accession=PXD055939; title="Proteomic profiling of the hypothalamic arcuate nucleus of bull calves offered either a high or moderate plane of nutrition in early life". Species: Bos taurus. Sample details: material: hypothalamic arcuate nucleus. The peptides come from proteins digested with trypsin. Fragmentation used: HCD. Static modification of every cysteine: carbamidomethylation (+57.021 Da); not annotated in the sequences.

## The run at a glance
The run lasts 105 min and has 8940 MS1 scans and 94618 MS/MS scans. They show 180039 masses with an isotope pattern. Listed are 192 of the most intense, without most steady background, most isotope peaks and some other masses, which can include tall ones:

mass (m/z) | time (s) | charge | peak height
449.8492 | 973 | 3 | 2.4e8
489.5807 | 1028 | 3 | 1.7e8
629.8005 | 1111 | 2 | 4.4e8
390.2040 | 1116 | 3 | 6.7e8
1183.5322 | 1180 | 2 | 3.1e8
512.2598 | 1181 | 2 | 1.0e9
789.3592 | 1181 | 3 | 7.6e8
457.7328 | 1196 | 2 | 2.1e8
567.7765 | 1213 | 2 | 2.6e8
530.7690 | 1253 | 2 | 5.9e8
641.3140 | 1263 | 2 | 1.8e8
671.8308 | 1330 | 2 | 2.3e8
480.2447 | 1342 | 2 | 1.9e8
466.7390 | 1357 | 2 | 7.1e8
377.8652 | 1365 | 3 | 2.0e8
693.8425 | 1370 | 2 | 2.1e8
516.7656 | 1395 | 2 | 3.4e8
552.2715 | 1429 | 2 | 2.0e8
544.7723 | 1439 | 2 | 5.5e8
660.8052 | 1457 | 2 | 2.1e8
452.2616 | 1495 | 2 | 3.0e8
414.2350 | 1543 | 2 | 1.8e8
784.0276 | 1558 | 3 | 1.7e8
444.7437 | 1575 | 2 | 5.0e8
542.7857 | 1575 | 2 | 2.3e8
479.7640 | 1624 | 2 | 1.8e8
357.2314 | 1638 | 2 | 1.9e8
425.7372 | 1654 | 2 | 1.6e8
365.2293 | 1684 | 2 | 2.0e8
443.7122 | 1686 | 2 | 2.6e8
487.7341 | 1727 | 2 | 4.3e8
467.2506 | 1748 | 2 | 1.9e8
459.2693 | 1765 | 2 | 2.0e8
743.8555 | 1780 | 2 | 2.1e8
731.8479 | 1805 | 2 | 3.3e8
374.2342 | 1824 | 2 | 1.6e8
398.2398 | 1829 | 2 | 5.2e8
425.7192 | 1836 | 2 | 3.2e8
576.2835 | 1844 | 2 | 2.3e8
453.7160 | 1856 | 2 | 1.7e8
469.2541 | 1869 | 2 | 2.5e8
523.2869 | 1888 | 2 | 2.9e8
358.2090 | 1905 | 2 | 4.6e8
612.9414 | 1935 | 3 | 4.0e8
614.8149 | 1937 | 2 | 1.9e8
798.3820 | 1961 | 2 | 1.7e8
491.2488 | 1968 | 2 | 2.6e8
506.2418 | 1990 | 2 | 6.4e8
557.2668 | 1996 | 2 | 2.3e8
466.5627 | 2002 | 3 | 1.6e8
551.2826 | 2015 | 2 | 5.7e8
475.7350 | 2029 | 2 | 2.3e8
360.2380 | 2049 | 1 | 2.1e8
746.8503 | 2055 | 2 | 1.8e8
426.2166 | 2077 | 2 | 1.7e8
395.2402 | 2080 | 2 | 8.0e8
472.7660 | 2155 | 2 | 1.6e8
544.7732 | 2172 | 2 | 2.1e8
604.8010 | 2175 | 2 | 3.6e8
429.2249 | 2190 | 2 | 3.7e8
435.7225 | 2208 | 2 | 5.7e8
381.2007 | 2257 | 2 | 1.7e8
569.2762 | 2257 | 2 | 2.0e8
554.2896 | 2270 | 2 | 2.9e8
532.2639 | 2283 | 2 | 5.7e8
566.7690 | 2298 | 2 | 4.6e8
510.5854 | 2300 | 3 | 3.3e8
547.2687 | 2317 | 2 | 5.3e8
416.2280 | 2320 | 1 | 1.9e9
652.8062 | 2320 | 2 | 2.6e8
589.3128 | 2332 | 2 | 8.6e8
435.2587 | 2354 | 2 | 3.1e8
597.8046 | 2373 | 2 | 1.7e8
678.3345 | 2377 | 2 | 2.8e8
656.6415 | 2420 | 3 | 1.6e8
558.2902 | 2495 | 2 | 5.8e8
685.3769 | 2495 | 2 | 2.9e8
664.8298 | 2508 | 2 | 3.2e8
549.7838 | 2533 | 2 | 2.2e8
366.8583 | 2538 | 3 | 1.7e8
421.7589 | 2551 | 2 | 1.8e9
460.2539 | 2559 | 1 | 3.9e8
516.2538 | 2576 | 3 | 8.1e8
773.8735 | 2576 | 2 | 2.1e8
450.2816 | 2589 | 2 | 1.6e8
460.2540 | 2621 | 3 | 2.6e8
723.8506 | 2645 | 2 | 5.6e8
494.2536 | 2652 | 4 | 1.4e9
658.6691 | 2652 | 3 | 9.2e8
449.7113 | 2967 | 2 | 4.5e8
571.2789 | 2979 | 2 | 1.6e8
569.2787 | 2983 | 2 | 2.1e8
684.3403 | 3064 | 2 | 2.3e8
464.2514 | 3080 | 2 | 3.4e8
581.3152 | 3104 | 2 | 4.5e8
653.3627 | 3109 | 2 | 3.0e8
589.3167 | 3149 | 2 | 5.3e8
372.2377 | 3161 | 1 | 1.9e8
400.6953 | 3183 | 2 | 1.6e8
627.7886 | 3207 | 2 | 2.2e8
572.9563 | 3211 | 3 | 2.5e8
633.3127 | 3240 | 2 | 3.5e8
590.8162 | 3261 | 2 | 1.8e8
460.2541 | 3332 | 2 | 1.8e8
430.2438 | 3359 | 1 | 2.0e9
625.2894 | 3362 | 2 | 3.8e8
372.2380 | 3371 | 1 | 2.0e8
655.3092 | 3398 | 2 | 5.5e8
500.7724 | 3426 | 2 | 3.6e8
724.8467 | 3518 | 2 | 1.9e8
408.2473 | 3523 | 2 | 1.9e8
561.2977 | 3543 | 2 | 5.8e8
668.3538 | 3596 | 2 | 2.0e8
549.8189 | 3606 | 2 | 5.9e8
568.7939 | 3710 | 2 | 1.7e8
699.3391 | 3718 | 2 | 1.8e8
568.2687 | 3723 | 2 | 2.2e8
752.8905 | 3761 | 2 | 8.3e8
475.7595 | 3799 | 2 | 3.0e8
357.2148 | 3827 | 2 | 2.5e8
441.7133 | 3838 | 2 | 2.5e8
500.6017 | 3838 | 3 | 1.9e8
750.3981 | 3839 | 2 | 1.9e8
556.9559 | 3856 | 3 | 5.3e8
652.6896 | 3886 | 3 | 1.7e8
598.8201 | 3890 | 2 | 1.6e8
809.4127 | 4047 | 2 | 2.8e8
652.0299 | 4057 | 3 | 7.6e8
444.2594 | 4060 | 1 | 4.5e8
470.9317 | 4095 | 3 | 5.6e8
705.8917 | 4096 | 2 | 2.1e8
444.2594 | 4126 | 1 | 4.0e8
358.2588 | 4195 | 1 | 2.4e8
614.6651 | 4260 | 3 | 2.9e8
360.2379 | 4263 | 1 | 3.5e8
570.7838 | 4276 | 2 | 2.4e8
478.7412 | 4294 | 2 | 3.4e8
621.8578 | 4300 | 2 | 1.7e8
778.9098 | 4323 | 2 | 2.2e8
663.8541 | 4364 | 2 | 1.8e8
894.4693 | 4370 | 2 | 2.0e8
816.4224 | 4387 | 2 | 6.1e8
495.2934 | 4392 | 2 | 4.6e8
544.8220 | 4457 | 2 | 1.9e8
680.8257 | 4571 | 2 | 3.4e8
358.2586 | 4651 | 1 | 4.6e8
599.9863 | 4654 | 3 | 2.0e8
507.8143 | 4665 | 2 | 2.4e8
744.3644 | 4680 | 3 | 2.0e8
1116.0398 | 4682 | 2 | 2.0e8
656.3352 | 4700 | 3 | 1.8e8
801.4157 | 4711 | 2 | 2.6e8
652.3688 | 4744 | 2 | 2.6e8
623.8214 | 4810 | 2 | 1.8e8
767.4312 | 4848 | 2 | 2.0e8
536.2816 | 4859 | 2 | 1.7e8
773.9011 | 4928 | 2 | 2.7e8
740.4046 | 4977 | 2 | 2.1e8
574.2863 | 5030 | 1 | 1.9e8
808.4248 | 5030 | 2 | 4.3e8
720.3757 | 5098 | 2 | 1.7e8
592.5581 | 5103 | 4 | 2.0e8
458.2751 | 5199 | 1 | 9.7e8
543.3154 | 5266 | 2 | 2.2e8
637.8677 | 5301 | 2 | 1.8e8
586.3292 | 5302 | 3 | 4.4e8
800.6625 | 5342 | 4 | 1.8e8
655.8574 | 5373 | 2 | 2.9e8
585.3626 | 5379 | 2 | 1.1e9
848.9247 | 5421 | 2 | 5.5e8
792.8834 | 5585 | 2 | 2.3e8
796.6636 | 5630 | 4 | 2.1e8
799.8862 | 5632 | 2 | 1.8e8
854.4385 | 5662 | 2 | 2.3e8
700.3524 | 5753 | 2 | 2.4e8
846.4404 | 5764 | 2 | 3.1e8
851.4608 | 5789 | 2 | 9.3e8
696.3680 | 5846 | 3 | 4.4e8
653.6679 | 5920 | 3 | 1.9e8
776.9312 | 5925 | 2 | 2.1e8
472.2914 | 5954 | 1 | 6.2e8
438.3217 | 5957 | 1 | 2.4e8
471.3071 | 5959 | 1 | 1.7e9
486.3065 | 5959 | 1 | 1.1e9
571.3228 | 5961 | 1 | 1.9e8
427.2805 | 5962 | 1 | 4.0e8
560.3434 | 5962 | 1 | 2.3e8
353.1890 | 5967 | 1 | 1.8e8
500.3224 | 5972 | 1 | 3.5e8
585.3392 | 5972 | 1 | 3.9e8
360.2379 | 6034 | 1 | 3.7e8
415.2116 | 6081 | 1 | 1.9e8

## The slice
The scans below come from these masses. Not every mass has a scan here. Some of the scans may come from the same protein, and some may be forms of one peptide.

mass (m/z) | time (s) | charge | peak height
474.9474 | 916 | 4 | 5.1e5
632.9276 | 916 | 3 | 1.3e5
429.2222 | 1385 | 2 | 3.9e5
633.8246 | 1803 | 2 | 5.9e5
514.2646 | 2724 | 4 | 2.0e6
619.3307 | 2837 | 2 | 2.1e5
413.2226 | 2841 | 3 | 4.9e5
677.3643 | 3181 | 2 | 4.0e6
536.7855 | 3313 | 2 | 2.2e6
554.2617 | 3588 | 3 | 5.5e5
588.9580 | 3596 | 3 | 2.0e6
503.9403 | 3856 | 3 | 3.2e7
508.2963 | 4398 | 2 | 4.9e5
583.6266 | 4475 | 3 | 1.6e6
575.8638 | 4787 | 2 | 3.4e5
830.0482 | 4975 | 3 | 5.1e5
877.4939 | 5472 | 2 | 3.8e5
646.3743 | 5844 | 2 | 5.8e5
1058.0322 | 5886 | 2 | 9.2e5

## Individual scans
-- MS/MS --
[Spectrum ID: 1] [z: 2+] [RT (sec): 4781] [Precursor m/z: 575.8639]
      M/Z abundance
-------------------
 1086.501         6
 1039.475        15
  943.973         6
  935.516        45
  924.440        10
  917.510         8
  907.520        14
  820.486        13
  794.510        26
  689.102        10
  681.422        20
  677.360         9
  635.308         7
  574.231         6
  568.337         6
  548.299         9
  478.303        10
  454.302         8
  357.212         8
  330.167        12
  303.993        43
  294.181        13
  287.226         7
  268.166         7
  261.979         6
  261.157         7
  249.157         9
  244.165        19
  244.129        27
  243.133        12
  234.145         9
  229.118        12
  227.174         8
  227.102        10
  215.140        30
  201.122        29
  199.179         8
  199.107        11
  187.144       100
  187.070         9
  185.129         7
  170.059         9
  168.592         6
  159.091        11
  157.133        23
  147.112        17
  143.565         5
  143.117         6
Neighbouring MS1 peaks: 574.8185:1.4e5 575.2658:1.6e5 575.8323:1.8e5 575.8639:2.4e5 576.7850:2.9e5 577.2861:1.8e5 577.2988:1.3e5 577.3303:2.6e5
Candidate: SGVILLNPIPK (high, 99%)
From: Tyrosine-protein kinase (FER, E1BNE0)
Fragment matches: 147.112 [y1 +K], 244.165 [y2 +P], 454.302 [y4 +PI], 568.337 [y5 +N], 681.422 [y6 +L], 794.510 [y7 +L], 244.129 [b3 +SGV], 357.212 [b4 +I]

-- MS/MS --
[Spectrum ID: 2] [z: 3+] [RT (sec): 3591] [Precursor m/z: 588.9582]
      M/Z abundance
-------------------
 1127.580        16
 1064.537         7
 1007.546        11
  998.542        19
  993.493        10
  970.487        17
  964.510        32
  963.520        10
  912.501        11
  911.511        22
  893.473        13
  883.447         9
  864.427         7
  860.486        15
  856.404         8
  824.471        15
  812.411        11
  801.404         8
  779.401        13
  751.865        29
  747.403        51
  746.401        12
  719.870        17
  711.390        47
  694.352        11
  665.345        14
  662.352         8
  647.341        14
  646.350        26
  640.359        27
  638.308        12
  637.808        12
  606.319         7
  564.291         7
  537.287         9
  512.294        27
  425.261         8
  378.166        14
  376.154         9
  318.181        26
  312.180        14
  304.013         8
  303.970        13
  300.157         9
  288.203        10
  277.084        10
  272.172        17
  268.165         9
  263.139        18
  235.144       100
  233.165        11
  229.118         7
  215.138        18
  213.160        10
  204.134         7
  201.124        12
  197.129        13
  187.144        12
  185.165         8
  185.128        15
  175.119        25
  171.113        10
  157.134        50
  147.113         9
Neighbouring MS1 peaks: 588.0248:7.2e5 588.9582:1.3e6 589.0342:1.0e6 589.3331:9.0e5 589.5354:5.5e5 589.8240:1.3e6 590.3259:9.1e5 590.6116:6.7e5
Candidate: YVDLM[Oxidation]ESSIAQSIHR (high, 99%)
From: Calcium dependent secretion activator (CADPS, A0A3Q1M9W5)
Fragment matches: 175.119 [y1 +R], 312.180 [y2 +H], 425.261 [y3 +I], 512.294 [y4 +S], 640.359 [y5 +Q], 711.390 [y6 +A], 824.471 [y7 +I], 911.511 [y8 +S], 998.542 [y9 +S], 1127.580 [y10 +E], 564.291 [y10(2+)], 637.808 [y11(2+) +M[Oxidation]], 694.352 [y12(2+) +L], 751.865 [y13(2+) +D], 801.404 [y14(2+) +V], 263.139 [b2 +YV], 378.166 [b3 +D], 662.352 [y12-64(2+)], 719.870 [y13-64(2+)], 235.144 [a2], 376.154 [int(DLM[Oxidation])], 638.308 [y11(2+) 13C]
Probable second peptide in the scan: AIEEGVNHM[Oxidation]WTVSAFQQHPR, 4+, precursor 589.03. Ions: 185.128 [b2], 272.172 [y2], 537.287 [y4], 665.345 [y5], 812.411 [y6], 883.447 [y7], 970.487 [y8]

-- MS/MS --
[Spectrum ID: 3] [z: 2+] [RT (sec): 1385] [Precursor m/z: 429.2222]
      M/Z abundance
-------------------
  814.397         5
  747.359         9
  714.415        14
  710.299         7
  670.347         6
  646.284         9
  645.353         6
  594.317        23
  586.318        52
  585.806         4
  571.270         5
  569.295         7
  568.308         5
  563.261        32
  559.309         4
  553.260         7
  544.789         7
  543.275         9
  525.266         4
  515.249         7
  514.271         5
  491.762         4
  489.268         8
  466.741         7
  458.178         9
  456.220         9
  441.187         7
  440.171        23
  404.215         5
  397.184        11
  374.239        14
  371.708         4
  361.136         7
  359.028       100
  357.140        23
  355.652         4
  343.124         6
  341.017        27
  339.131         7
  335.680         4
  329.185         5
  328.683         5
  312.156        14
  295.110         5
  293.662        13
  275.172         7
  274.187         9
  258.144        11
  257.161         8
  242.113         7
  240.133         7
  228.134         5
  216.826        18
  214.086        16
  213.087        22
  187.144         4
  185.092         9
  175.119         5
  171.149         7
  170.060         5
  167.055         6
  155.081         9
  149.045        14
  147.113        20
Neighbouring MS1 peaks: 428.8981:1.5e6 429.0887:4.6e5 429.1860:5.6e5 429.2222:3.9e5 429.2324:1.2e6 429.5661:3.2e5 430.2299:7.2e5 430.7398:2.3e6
Candidate: DPLQAADK (fairly high, 90%)
From: Adhesion G protein-coupled receptor L2 (ADGRL2, O97817)
Fragment matches: 147.113 [y1 +K], 404.215 [y4 +AAD], 645.353 [y6 +LQ], 371.708 [y7(2+) +P], 213.087 [b2 +DP], 525.266 [b5 +LQA], 515.249 [y5-17], 185.092 [a2]

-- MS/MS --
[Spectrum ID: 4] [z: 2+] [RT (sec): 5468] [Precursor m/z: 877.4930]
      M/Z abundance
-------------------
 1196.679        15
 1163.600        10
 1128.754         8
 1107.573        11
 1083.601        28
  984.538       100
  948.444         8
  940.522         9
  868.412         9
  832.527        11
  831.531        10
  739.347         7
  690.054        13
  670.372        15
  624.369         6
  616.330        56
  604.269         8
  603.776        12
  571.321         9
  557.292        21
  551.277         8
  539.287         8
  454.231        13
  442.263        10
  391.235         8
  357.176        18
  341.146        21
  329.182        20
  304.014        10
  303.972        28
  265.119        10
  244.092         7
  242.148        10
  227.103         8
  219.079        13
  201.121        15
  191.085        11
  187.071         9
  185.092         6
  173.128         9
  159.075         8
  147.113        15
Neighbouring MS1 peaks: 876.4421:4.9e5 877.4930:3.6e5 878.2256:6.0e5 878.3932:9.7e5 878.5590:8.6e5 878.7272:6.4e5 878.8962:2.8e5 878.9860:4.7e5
Candidate: SLQLDIVPASIPGSEVK picked at isotope +1 (high, 99%)
From: non-specific serine/threonine protein kinase (TRIO, A0AAA9RWB8)
Fragment matches: 147.113 [y1 +K], 616.330 [y6], 984.538 [y10], 1083.601 [y11 +V], 1196.679 [y12 +I], 201.121 [b2 +SL], 329.182 [b3 +Q], 442.263 [b4 +L], 557.292 [b5 +D], 670.372 [b6 +I], 539.287 [b5-18], 173.128 [a2], 159.075 [int(AS)], 242.148 [int(LQ)], 357.176 [int(QLD)]

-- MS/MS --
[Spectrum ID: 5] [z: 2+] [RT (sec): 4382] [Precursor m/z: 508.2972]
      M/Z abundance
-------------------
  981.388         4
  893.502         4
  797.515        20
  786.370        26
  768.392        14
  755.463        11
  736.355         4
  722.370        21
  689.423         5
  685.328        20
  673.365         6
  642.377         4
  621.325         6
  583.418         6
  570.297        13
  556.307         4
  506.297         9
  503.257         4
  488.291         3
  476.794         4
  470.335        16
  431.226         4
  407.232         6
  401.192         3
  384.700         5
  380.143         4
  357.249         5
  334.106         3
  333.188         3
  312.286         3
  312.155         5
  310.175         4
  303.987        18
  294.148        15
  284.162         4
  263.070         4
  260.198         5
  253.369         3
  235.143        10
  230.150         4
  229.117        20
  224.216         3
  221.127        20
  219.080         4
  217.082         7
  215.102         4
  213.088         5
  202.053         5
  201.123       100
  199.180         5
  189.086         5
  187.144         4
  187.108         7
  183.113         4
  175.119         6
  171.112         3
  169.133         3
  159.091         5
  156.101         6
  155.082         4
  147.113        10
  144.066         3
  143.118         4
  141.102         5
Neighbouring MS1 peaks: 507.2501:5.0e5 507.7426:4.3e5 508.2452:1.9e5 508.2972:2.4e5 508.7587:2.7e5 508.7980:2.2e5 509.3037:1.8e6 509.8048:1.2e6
Candidate: AM[Oxidation]DVLPILK (fairly high, 90%)
From: non-specific serine/threonine protein kinase (TRIO, A0AAA9RWB8)
Fragment matches: 147.113 [y1 +K], 260.198 [y2 +L], 470.335 [y4 +PI], 583.418 [y5 +L], 797.515 [y7 +DV], 219.080 [b2 +AM[Oxidation]], 334.106 [b3 +D], 155.082 [b2-64]

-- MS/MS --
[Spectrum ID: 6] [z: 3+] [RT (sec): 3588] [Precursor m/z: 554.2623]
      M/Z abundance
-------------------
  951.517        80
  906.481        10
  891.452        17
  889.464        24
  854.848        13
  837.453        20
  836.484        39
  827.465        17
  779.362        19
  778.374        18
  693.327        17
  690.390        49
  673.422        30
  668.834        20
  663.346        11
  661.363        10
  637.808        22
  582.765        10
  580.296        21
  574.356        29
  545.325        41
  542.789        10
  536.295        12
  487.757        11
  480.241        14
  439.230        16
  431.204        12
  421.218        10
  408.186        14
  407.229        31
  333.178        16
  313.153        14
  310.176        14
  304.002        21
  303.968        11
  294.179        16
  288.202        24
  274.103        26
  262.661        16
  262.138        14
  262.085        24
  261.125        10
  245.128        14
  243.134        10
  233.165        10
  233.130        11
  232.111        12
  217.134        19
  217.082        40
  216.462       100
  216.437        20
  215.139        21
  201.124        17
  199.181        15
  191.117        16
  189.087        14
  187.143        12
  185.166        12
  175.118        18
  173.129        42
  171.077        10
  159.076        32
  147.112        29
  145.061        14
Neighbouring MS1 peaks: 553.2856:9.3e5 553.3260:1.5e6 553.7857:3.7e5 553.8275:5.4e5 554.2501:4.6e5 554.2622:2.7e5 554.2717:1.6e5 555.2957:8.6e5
Candidate: SGNQDGQHFPLFADK (high, 99%)
From: Zinc finger CCCH-type containing, antiviral 1 (ZC3HAV1, E1BCF8)
Fragment matches: 147.112 [y1 +K], 262.138 [y2 +D], 333.178 [y3 +A], 480.241 [y4 +F], 690.390 [y6 +PL], 837.453 [y7 +F], 487.757 [y8(2+) +H], 580.296 [y10(2+) +GQ], 637.808 [y11(2+) +D], 145.061 [b2 +SG], 232.111 [y4-17(2+)], 542.789 [y9-18(2+)], 693.327 [y12-17(2+)], 778.374 [y14-18(2+)], 582.765 [b11-17(2+)]

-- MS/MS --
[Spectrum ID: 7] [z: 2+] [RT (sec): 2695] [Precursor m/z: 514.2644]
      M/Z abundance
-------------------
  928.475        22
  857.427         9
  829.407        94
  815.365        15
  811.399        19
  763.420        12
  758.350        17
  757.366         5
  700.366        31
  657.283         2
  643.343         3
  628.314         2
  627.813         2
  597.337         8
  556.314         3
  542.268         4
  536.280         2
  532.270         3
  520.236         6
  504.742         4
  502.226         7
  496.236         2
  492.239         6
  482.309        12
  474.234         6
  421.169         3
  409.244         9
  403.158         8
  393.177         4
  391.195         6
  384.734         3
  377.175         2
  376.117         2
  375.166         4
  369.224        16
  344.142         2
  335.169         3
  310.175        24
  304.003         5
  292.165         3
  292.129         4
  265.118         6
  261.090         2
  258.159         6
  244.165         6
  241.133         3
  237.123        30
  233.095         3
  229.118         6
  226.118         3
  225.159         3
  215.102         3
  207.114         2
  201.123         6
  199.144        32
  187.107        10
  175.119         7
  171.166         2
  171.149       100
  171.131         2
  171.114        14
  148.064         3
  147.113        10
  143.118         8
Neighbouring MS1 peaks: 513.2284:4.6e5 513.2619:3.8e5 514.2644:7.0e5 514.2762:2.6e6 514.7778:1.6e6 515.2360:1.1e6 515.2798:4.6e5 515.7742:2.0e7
Candidate: TYNINFQK (medium, 80%)
From: Zinc finger CCCH-type containing, antiviral 1 (ZC3HAV1, E1BCF8), if the peptide is right
Fragment matches: 147.113 [y1 +K], 536.280 [y4 +NFQ], 763.420 [y6 +NI], 265.118 [b2 +TY], 492.239 [b4 +NI], 474.234 [b4-18], 237.123 [a2]
Probable second peptide in the scan: VVEGSFVYK, 2+, precursor 514.28. Ions: 199.144 [b2], 310.175 [y2], 409.244 [y3], 556.314 [y4], 643.343 [y5], 700.366 [y6], 829.407 [y7], 928.475 [y8]

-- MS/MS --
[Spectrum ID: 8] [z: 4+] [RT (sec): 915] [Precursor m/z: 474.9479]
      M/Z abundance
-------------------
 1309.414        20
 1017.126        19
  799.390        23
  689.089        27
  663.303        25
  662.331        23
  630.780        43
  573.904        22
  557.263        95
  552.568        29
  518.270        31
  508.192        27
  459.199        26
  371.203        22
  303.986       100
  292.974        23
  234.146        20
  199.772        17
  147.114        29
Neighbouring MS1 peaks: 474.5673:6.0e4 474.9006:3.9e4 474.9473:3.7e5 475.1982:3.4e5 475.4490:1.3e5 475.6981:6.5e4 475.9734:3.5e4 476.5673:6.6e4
Candidate: LCSM[Oxidation]EM[Oxidation]GQEHQYHSK (high, 99%)
From: Calcium dependent secretion activator (CADPS, A0A3Q1M9W5)
Fragment matches: 147.114 [y1 +K], 234.146 [y2 +S], 371.203 [y3 +H], 662.331 [y5 +QY], 799.390 [y6 +H], 557.263 [y9(2+) +GQE], 630.780 [y10(2+) +M[Oxidation]], 508.192 [b4]

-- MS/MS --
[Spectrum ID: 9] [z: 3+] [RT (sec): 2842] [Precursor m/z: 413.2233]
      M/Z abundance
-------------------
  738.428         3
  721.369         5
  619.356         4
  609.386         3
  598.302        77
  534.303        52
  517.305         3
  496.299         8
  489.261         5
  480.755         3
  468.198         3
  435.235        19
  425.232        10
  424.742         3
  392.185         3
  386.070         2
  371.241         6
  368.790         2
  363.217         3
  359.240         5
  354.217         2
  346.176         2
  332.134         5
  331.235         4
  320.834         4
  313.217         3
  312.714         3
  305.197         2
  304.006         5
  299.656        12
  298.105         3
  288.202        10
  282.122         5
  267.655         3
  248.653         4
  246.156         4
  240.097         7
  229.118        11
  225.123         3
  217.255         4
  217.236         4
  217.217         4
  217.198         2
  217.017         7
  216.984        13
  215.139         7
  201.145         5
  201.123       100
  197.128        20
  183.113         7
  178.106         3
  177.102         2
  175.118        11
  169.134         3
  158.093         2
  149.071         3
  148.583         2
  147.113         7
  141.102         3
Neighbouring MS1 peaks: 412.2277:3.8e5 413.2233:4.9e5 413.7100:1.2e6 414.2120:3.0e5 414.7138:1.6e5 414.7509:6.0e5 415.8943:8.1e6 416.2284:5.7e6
Candidate: EIEQELHLAR (fairly high, 90%)
From: Coiled-coil domain containing 136 (CCDC136, A0AAA9RXV9)
Fragment matches: 175.118 [y1 +R], 246.156 [y2 +A], 359.240 [y3 +L], 496.299 [y4 +H], 248.653 [y4(2+)], 609.386 [y5 +L], 305.197 [y5(2+)], 738.428 [y6 +E], 158.093 [y1-17], 424.742 [y7-18(2+)], 425.232 [y7-17(2+)], 489.261 [y8-18(2+)], 225.123 [b2-18], 215.139 [a2]

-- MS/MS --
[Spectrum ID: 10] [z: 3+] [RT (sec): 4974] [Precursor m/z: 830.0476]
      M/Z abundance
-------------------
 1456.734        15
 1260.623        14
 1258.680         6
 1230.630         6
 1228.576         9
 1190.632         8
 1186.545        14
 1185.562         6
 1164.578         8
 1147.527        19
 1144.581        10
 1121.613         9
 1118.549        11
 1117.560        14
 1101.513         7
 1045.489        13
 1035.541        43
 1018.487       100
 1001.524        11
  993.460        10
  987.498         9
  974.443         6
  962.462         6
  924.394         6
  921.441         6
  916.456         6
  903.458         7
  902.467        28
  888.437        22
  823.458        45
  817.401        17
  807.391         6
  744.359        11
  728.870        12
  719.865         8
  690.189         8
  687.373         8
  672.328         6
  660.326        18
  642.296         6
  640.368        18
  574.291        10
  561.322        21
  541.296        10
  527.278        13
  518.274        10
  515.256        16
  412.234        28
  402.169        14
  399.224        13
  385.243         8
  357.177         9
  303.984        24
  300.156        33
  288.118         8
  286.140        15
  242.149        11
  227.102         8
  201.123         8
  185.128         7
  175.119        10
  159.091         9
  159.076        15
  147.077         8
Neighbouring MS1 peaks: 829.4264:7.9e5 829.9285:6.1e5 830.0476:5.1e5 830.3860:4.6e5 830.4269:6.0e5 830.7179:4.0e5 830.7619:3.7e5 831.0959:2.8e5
Candidate: SAESQTSEEDFLEPDPGMHLLR (fairly high, 90%)
From: Coiled-coil domain containing 136 (CCDC136, A0AAA9RXV9)
Fragment matches: 175.119 [y1 +R], 823.458 [y7], 412.234 [y7(2+)], 1035.541 [y9 +PD], 518.274 [y9(2+)], 1164.578 [y10 +E], 993.460 [y17(2+)], 159.076 [b2 +SA], 288.118 [b3 +E], 1260.623 [y11-17]
Probable second peptide in the scan: ALDIQVPNFPADETK, 2+, precursor 829.43. Ions: 185.128 [b2], 300.156 [b3], 541.296 [b5], 640.368 [b6], 807.391 [y7], 1018.487 [y9]

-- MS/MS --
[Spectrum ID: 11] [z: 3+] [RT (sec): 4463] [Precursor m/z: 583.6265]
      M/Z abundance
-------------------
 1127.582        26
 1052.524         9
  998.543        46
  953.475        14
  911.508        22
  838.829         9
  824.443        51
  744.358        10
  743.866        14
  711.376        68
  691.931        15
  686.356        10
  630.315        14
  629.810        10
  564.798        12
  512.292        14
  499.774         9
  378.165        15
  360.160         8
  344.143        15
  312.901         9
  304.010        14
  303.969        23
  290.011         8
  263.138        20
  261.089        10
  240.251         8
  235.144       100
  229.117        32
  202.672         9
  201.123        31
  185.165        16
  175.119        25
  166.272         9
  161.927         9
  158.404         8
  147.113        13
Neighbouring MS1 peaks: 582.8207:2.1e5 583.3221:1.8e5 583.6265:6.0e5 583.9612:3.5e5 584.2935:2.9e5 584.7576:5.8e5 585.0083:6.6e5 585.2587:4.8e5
Against scan 2, this peptide measures about 16.00 Da lighter. Recurring here: that scan's b2, b3, y1, y4, y6, y8, y9 and y10. Moved by the same mass, divided by the ion's charge: that scan's y11(2+) to 629.810, y12(2+) to 686.356, y13(2+) to 743.866.
Candidate: YVDLMESSIAQSIHR (high, 99%)
From: Calcium dependent secretion activator (CADPS, A0A3Q1M9W5)
Fragment matches: 175.119 [y1 +R], 512.292 [y4 +SIH], 711.376 [y6 +AQ], 911.508 [y8 +SI], 998.543 [y9 +S], 499.774 [y9(2+)], 1127.582 [y10 +E], 629.810 [y11(2+) +M], 686.356 [y12(2+) +L], 743.866 [y13(2+) +D], 263.138 [b2 +YV], 378.165 [b3 +D], 360.160 [b3-18], 235.144 [a2], 201.123 [int(SI)], 229.117 [int(DL)], 261.089 [int(ME)], 630.315 [y11(2+) 13C]

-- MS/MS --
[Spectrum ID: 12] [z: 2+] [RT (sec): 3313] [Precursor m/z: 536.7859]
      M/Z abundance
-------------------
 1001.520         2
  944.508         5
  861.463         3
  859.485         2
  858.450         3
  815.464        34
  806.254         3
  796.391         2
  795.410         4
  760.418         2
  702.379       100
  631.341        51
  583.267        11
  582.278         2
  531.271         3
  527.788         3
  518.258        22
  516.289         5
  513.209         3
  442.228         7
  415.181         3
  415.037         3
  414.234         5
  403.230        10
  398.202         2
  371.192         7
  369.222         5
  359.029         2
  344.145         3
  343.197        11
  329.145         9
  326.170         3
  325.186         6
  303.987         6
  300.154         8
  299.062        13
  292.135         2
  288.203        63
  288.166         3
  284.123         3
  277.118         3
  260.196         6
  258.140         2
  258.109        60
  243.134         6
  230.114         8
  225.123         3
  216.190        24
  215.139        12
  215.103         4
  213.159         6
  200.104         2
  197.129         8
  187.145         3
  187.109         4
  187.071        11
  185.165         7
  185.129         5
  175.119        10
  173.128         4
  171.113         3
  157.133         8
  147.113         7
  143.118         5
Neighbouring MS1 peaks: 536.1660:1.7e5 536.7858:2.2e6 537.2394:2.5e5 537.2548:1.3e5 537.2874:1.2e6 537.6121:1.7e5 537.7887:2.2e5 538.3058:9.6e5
Candidate: AGEIAIDDIR (high, 99%)
From: Neuropilin (NRP2, E1BEL6)
Fragment matches: 175.119 [y1 +R], 288.203 [y2 +I], 403.230 [y3 +D], 518.258 [y4 +D], 631.341 [y5 +I], 702.379 [y6 +A], 815.464 [y7 +I], 944.508 [y8 +E], 1001.520 [y9 +G], 258.109 [b3 +AGE], 371.192 [b4 +I], 442.228 [b5 +A], 230.114 [a3], 414.234 [a5], 157.133 [int(IA-28)], 185.129 [int(IA)], 187.071 [int(GE)], 225.123 [int(EI-18)], 243.134 [int(EI)], 300.154 [int(GEI)], 344.145 [int(IDD)], 415.181 [int(AIDD)]
Probable second peptide in the scan: ITQVDFPPR, 2+, precursor 536.79. Ions: 215.139 [b2], 343.197 [b3], 369.222 [y3], 516.289 [y4], 858.450 [y7]

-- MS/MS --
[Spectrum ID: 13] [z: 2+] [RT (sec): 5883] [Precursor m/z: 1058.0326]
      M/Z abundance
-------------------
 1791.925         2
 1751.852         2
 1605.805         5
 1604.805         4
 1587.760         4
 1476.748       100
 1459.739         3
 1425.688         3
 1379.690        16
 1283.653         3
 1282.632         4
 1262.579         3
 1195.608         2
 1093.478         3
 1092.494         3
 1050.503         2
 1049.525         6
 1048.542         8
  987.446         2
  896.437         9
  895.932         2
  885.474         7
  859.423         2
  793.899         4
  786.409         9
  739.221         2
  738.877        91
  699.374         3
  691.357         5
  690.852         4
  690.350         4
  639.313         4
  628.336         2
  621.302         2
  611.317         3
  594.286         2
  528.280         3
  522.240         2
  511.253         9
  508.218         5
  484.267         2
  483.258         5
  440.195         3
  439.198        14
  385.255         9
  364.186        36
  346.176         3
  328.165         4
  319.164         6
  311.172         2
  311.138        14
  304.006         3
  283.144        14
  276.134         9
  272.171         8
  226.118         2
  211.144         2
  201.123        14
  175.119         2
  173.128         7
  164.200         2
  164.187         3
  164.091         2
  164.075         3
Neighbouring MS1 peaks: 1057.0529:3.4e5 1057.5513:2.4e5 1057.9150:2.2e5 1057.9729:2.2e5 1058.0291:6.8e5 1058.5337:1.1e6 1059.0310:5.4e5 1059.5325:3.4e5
Candidate: SIYFQPPSFYVSAQDLPR (high, 99%)
From: Apoptosis-inducing factor 1, mitochondrial (AIFM1, E1BJA2)
Fragment matches: 175.119 [y1 +R], 272.171 [y2 +P], 385.255 [y3 +L], 628.336 [y5 +QD], 699.374 [y6 +A], 786.409 [y7 +S], 885.474 [y8 +V], 1048.542 [y9 +Y], 1195.608 [y10 +F], 1282.632 [y11 +S], 1379.690 [y12 +P], 690.350 [y12(2+)], 1476.748 [y13 +P], 738.877 [y13(2+)], 1604.805 [y14 +Q], 201.123 [b2 +SI], 364.186 [b3 +Y], 511.253 [b4 +F], 639.313 [b5 +Q], 483.258 [y4-17], 611.317 [y5-17], 793.899 [y14-18(2+)], 346.176 [b3-18], 621.302 [b5-18], 173.128 [a2], 1049.525 [precursor-17(2+)], 211.144 [int(LP)], 226.118 [int(QP)], 276.134 [int(FQ)], 283.144 [int(YF-28)], 311.138 [int(YF)], 439.198 [int(YFQ)], 594.286 [int(PSFYV)], 690.852 [y12(2+) 13C], 691.357 [y12(2+) 13C2], 1605.805 [y14 13C]

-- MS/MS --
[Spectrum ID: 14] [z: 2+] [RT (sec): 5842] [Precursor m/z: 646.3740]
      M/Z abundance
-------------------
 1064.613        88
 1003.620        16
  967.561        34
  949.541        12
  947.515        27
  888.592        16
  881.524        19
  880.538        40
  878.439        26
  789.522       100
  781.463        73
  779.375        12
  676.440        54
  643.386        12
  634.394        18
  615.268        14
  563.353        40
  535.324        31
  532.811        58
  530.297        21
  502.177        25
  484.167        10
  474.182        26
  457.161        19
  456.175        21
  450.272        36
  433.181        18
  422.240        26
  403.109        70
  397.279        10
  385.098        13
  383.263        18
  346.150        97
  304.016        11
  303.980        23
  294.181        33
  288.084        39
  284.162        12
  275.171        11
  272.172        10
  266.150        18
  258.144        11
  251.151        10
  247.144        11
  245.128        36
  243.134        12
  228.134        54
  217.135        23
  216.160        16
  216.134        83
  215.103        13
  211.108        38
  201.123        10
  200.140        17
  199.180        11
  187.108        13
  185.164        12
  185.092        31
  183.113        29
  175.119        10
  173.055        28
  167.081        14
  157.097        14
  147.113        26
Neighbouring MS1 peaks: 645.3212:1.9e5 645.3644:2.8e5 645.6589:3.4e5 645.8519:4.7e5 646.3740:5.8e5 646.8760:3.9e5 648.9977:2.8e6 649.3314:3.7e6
Candidate: LNPSVFVIFQK (high, 99%)
From: Zinc finger CCCH-type containing, antiviral 1 (ZC3HAV1, E1BCF8)
Fragment matches: 147.113 [y1 +K], 275.171 [y2 +Q], 422.240 [y3 +F], 535.324 [y4 +I], 634.394 [y5 +V], 781.463 [y6 +F], 967.561 [y8 +SV], 1064.613 [y9 +P], 532.811 [y9(2+)], 228.134 [b2 +LN], 258.144 [y2-17], 211.108 [b2-17], 200.140 [a2], 266.150 [int(PSV-18)], 284.162 [int(PSV)], 530.297 [int(PSVFV)], 643.386 [int(PSVFVI)]
Probable second peptide in the scan: DGDDVIIIGVFK, 2+, precursor 645.85. Ions: 173.055 [b2], 288.084 [b3], 294.181 [y2], 403.109 [b4], 450.272 [y4], 502.177 [b5], 563.353 [y5], 676.440 [y6], 789.522 [y7], 888.592 [y8], 1003.620 [y9]

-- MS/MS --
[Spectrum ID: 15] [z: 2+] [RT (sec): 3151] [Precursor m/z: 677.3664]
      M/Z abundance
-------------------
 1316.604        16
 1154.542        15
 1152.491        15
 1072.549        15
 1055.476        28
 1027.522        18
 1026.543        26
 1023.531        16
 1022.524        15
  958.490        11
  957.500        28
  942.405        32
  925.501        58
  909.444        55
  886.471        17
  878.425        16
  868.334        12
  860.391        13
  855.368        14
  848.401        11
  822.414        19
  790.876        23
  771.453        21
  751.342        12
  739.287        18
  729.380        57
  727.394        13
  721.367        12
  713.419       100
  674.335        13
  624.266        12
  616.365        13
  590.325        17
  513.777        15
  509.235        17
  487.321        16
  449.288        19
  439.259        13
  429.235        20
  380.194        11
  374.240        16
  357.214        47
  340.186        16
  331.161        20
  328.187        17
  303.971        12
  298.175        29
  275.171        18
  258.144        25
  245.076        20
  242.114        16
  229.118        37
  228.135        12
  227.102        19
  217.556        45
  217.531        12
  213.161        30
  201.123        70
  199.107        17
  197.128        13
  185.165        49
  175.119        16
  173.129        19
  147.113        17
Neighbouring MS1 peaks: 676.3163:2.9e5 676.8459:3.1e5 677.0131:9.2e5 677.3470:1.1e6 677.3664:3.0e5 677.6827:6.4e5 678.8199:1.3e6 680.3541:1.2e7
Candidate: DIVTPVPQEEVK (medium, 65%)
From: Calcium dependent secretion activator (CADPS, A0A3Q1M9W5), if the peptide is right
Fragment matches: 147.113 [y1 +K], 729.380 [y6], 925.501 [y8 +PV], 1026.543 [y9 +T], 513.777 [y9(2+)], 229.118 [b2 +DI], 328.187 [b3 +V], 429.235 [b4 +T], 357.214 [y3-18], 201.123 [a2], 298.175 [int(VTP)]
Probable second peptide in the scan: VLVHPPQDGEDEPELVQK, 3+, precursor 677.01. Ions: 213.161 [b2], 275.171 [y2], 374.240 [y3], 449.288 [b4], 487.321 [y4], 616.365 [y5], 713.419 [y6], 771.453 [b7], 1072.549 [b10]

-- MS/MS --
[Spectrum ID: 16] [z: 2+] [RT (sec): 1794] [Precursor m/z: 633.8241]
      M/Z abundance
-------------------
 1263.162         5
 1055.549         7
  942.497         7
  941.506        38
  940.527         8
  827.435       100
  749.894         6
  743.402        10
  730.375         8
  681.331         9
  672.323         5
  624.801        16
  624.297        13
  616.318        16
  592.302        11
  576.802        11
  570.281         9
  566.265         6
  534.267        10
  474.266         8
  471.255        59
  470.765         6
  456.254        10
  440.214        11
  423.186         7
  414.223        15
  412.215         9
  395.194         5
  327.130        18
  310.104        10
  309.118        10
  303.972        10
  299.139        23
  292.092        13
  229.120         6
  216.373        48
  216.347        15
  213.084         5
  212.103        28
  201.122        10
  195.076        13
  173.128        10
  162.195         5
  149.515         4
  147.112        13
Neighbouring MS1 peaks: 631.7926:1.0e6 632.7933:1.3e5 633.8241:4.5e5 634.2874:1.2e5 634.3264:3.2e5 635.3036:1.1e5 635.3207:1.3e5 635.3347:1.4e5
Candidate: NPDLPNAAQAQK (high, 99%)
From: SWI/SNF related, matrix associated, actin dependent regulator of chromatin, subfamily a, member 5 (SMARCA5, A0A3Q1M384)
Fragment matches: 147.112 [y1 +K], 474.266 [y4 +QAQ], 730.375 [y7 +NAA], 827.435 [y8 +P], 414.223 [y8(2+)], 940.527 [y9 +L], 470.765 [y9(2+)], 1055.549 [y10 +D], 576.802 [y11(2+) +P], 212.103 [b2 +NP], 327.130 [b3 +D], 440.214 [b4 +L], 456.254 [y4-18], 195.076 [b2-17], 309.118 [b3-18], 310.104 [b3-17], 423.186 [b4-17], 299.139 [a3], 201.122 [int(DL-28)], 213.084 [int(PD)], 229.120 [int(DL)]

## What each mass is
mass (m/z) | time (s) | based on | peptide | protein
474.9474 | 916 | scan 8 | LCSM[Oxidation]EM[Oxidation]GQEHQYHSK | CADPS
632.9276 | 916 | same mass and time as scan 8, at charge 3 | LCSM[Oxidation]EM[Oxidation]GQEHQYHSK | CADPS
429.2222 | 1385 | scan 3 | DPLQAADK | ADGRL2
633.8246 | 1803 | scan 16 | NPDLPNAAQAQK | SMARCA5
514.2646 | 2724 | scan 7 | TYNINFQK (uncertain) | ZC3HAV1, if the peptide is right
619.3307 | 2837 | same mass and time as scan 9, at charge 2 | EIEQELHLAR | CCDC136
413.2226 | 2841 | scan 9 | EIEQELHLAR | CCDC136
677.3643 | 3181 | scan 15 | DIVTPVPQEEVK (uncertain) | CADPS, if the peptide is right
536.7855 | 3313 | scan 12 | AGEIAIDDIR | NRP2
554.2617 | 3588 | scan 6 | SGNQDGQHFPLFADK | ZC3HAV1
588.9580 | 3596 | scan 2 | YVDLM[Oxidation]ESSIAQSIHR | CADPS
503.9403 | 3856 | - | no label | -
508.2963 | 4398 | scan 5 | AM[Oxidation]DVLPILK | TRIO
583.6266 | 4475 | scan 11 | YVDLMESSIAQSIHR | CADPS
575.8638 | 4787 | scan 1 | SGVILLNPIPK | FER
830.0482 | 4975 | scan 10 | SAESQTSEEDFLEPDPGMHLLR | CCDC136
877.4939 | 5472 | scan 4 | SLQLDIVPASIPGSEVK picked at isotope +1 | TRIO
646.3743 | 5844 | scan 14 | LNPSVFVIFQK | ZC3HAV1
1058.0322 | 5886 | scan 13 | SIYFQPPSFYVSAQDLPR | AIFM1

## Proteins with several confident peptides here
- Scans 2, 8 and 11: 2 peptides of Calcium dependent secretion activator (CADPS, A0A3Q1M9W5). These scans cover residues 1048-1062 and 1166-1180 of its 1368 residues. Scan 15 may belong here too.
- Scans 4 and 5: 2 peptides of non-specific serine/threonine protein kinase (TRIO, A0AAA9RWB8). These scans cover residues 67-75 and 1263-1279 of its 3105 residues.
- Scans 6 and 14: 2 peptides of Zinc finger CCCH-type containing, antiviral 1 (ZC3HAV1, E1BCF8). These scans cover residues 411-425 and 862-872 of its 896 residues. Scan 7 may belong here too.
- Scans 9 and 10: 2 peptides of Coiled-coil domain containing 136 (CCDC136, A0AAA9RXV9). These scans cover residues 188-197 and 330-351 of its 1222 residues.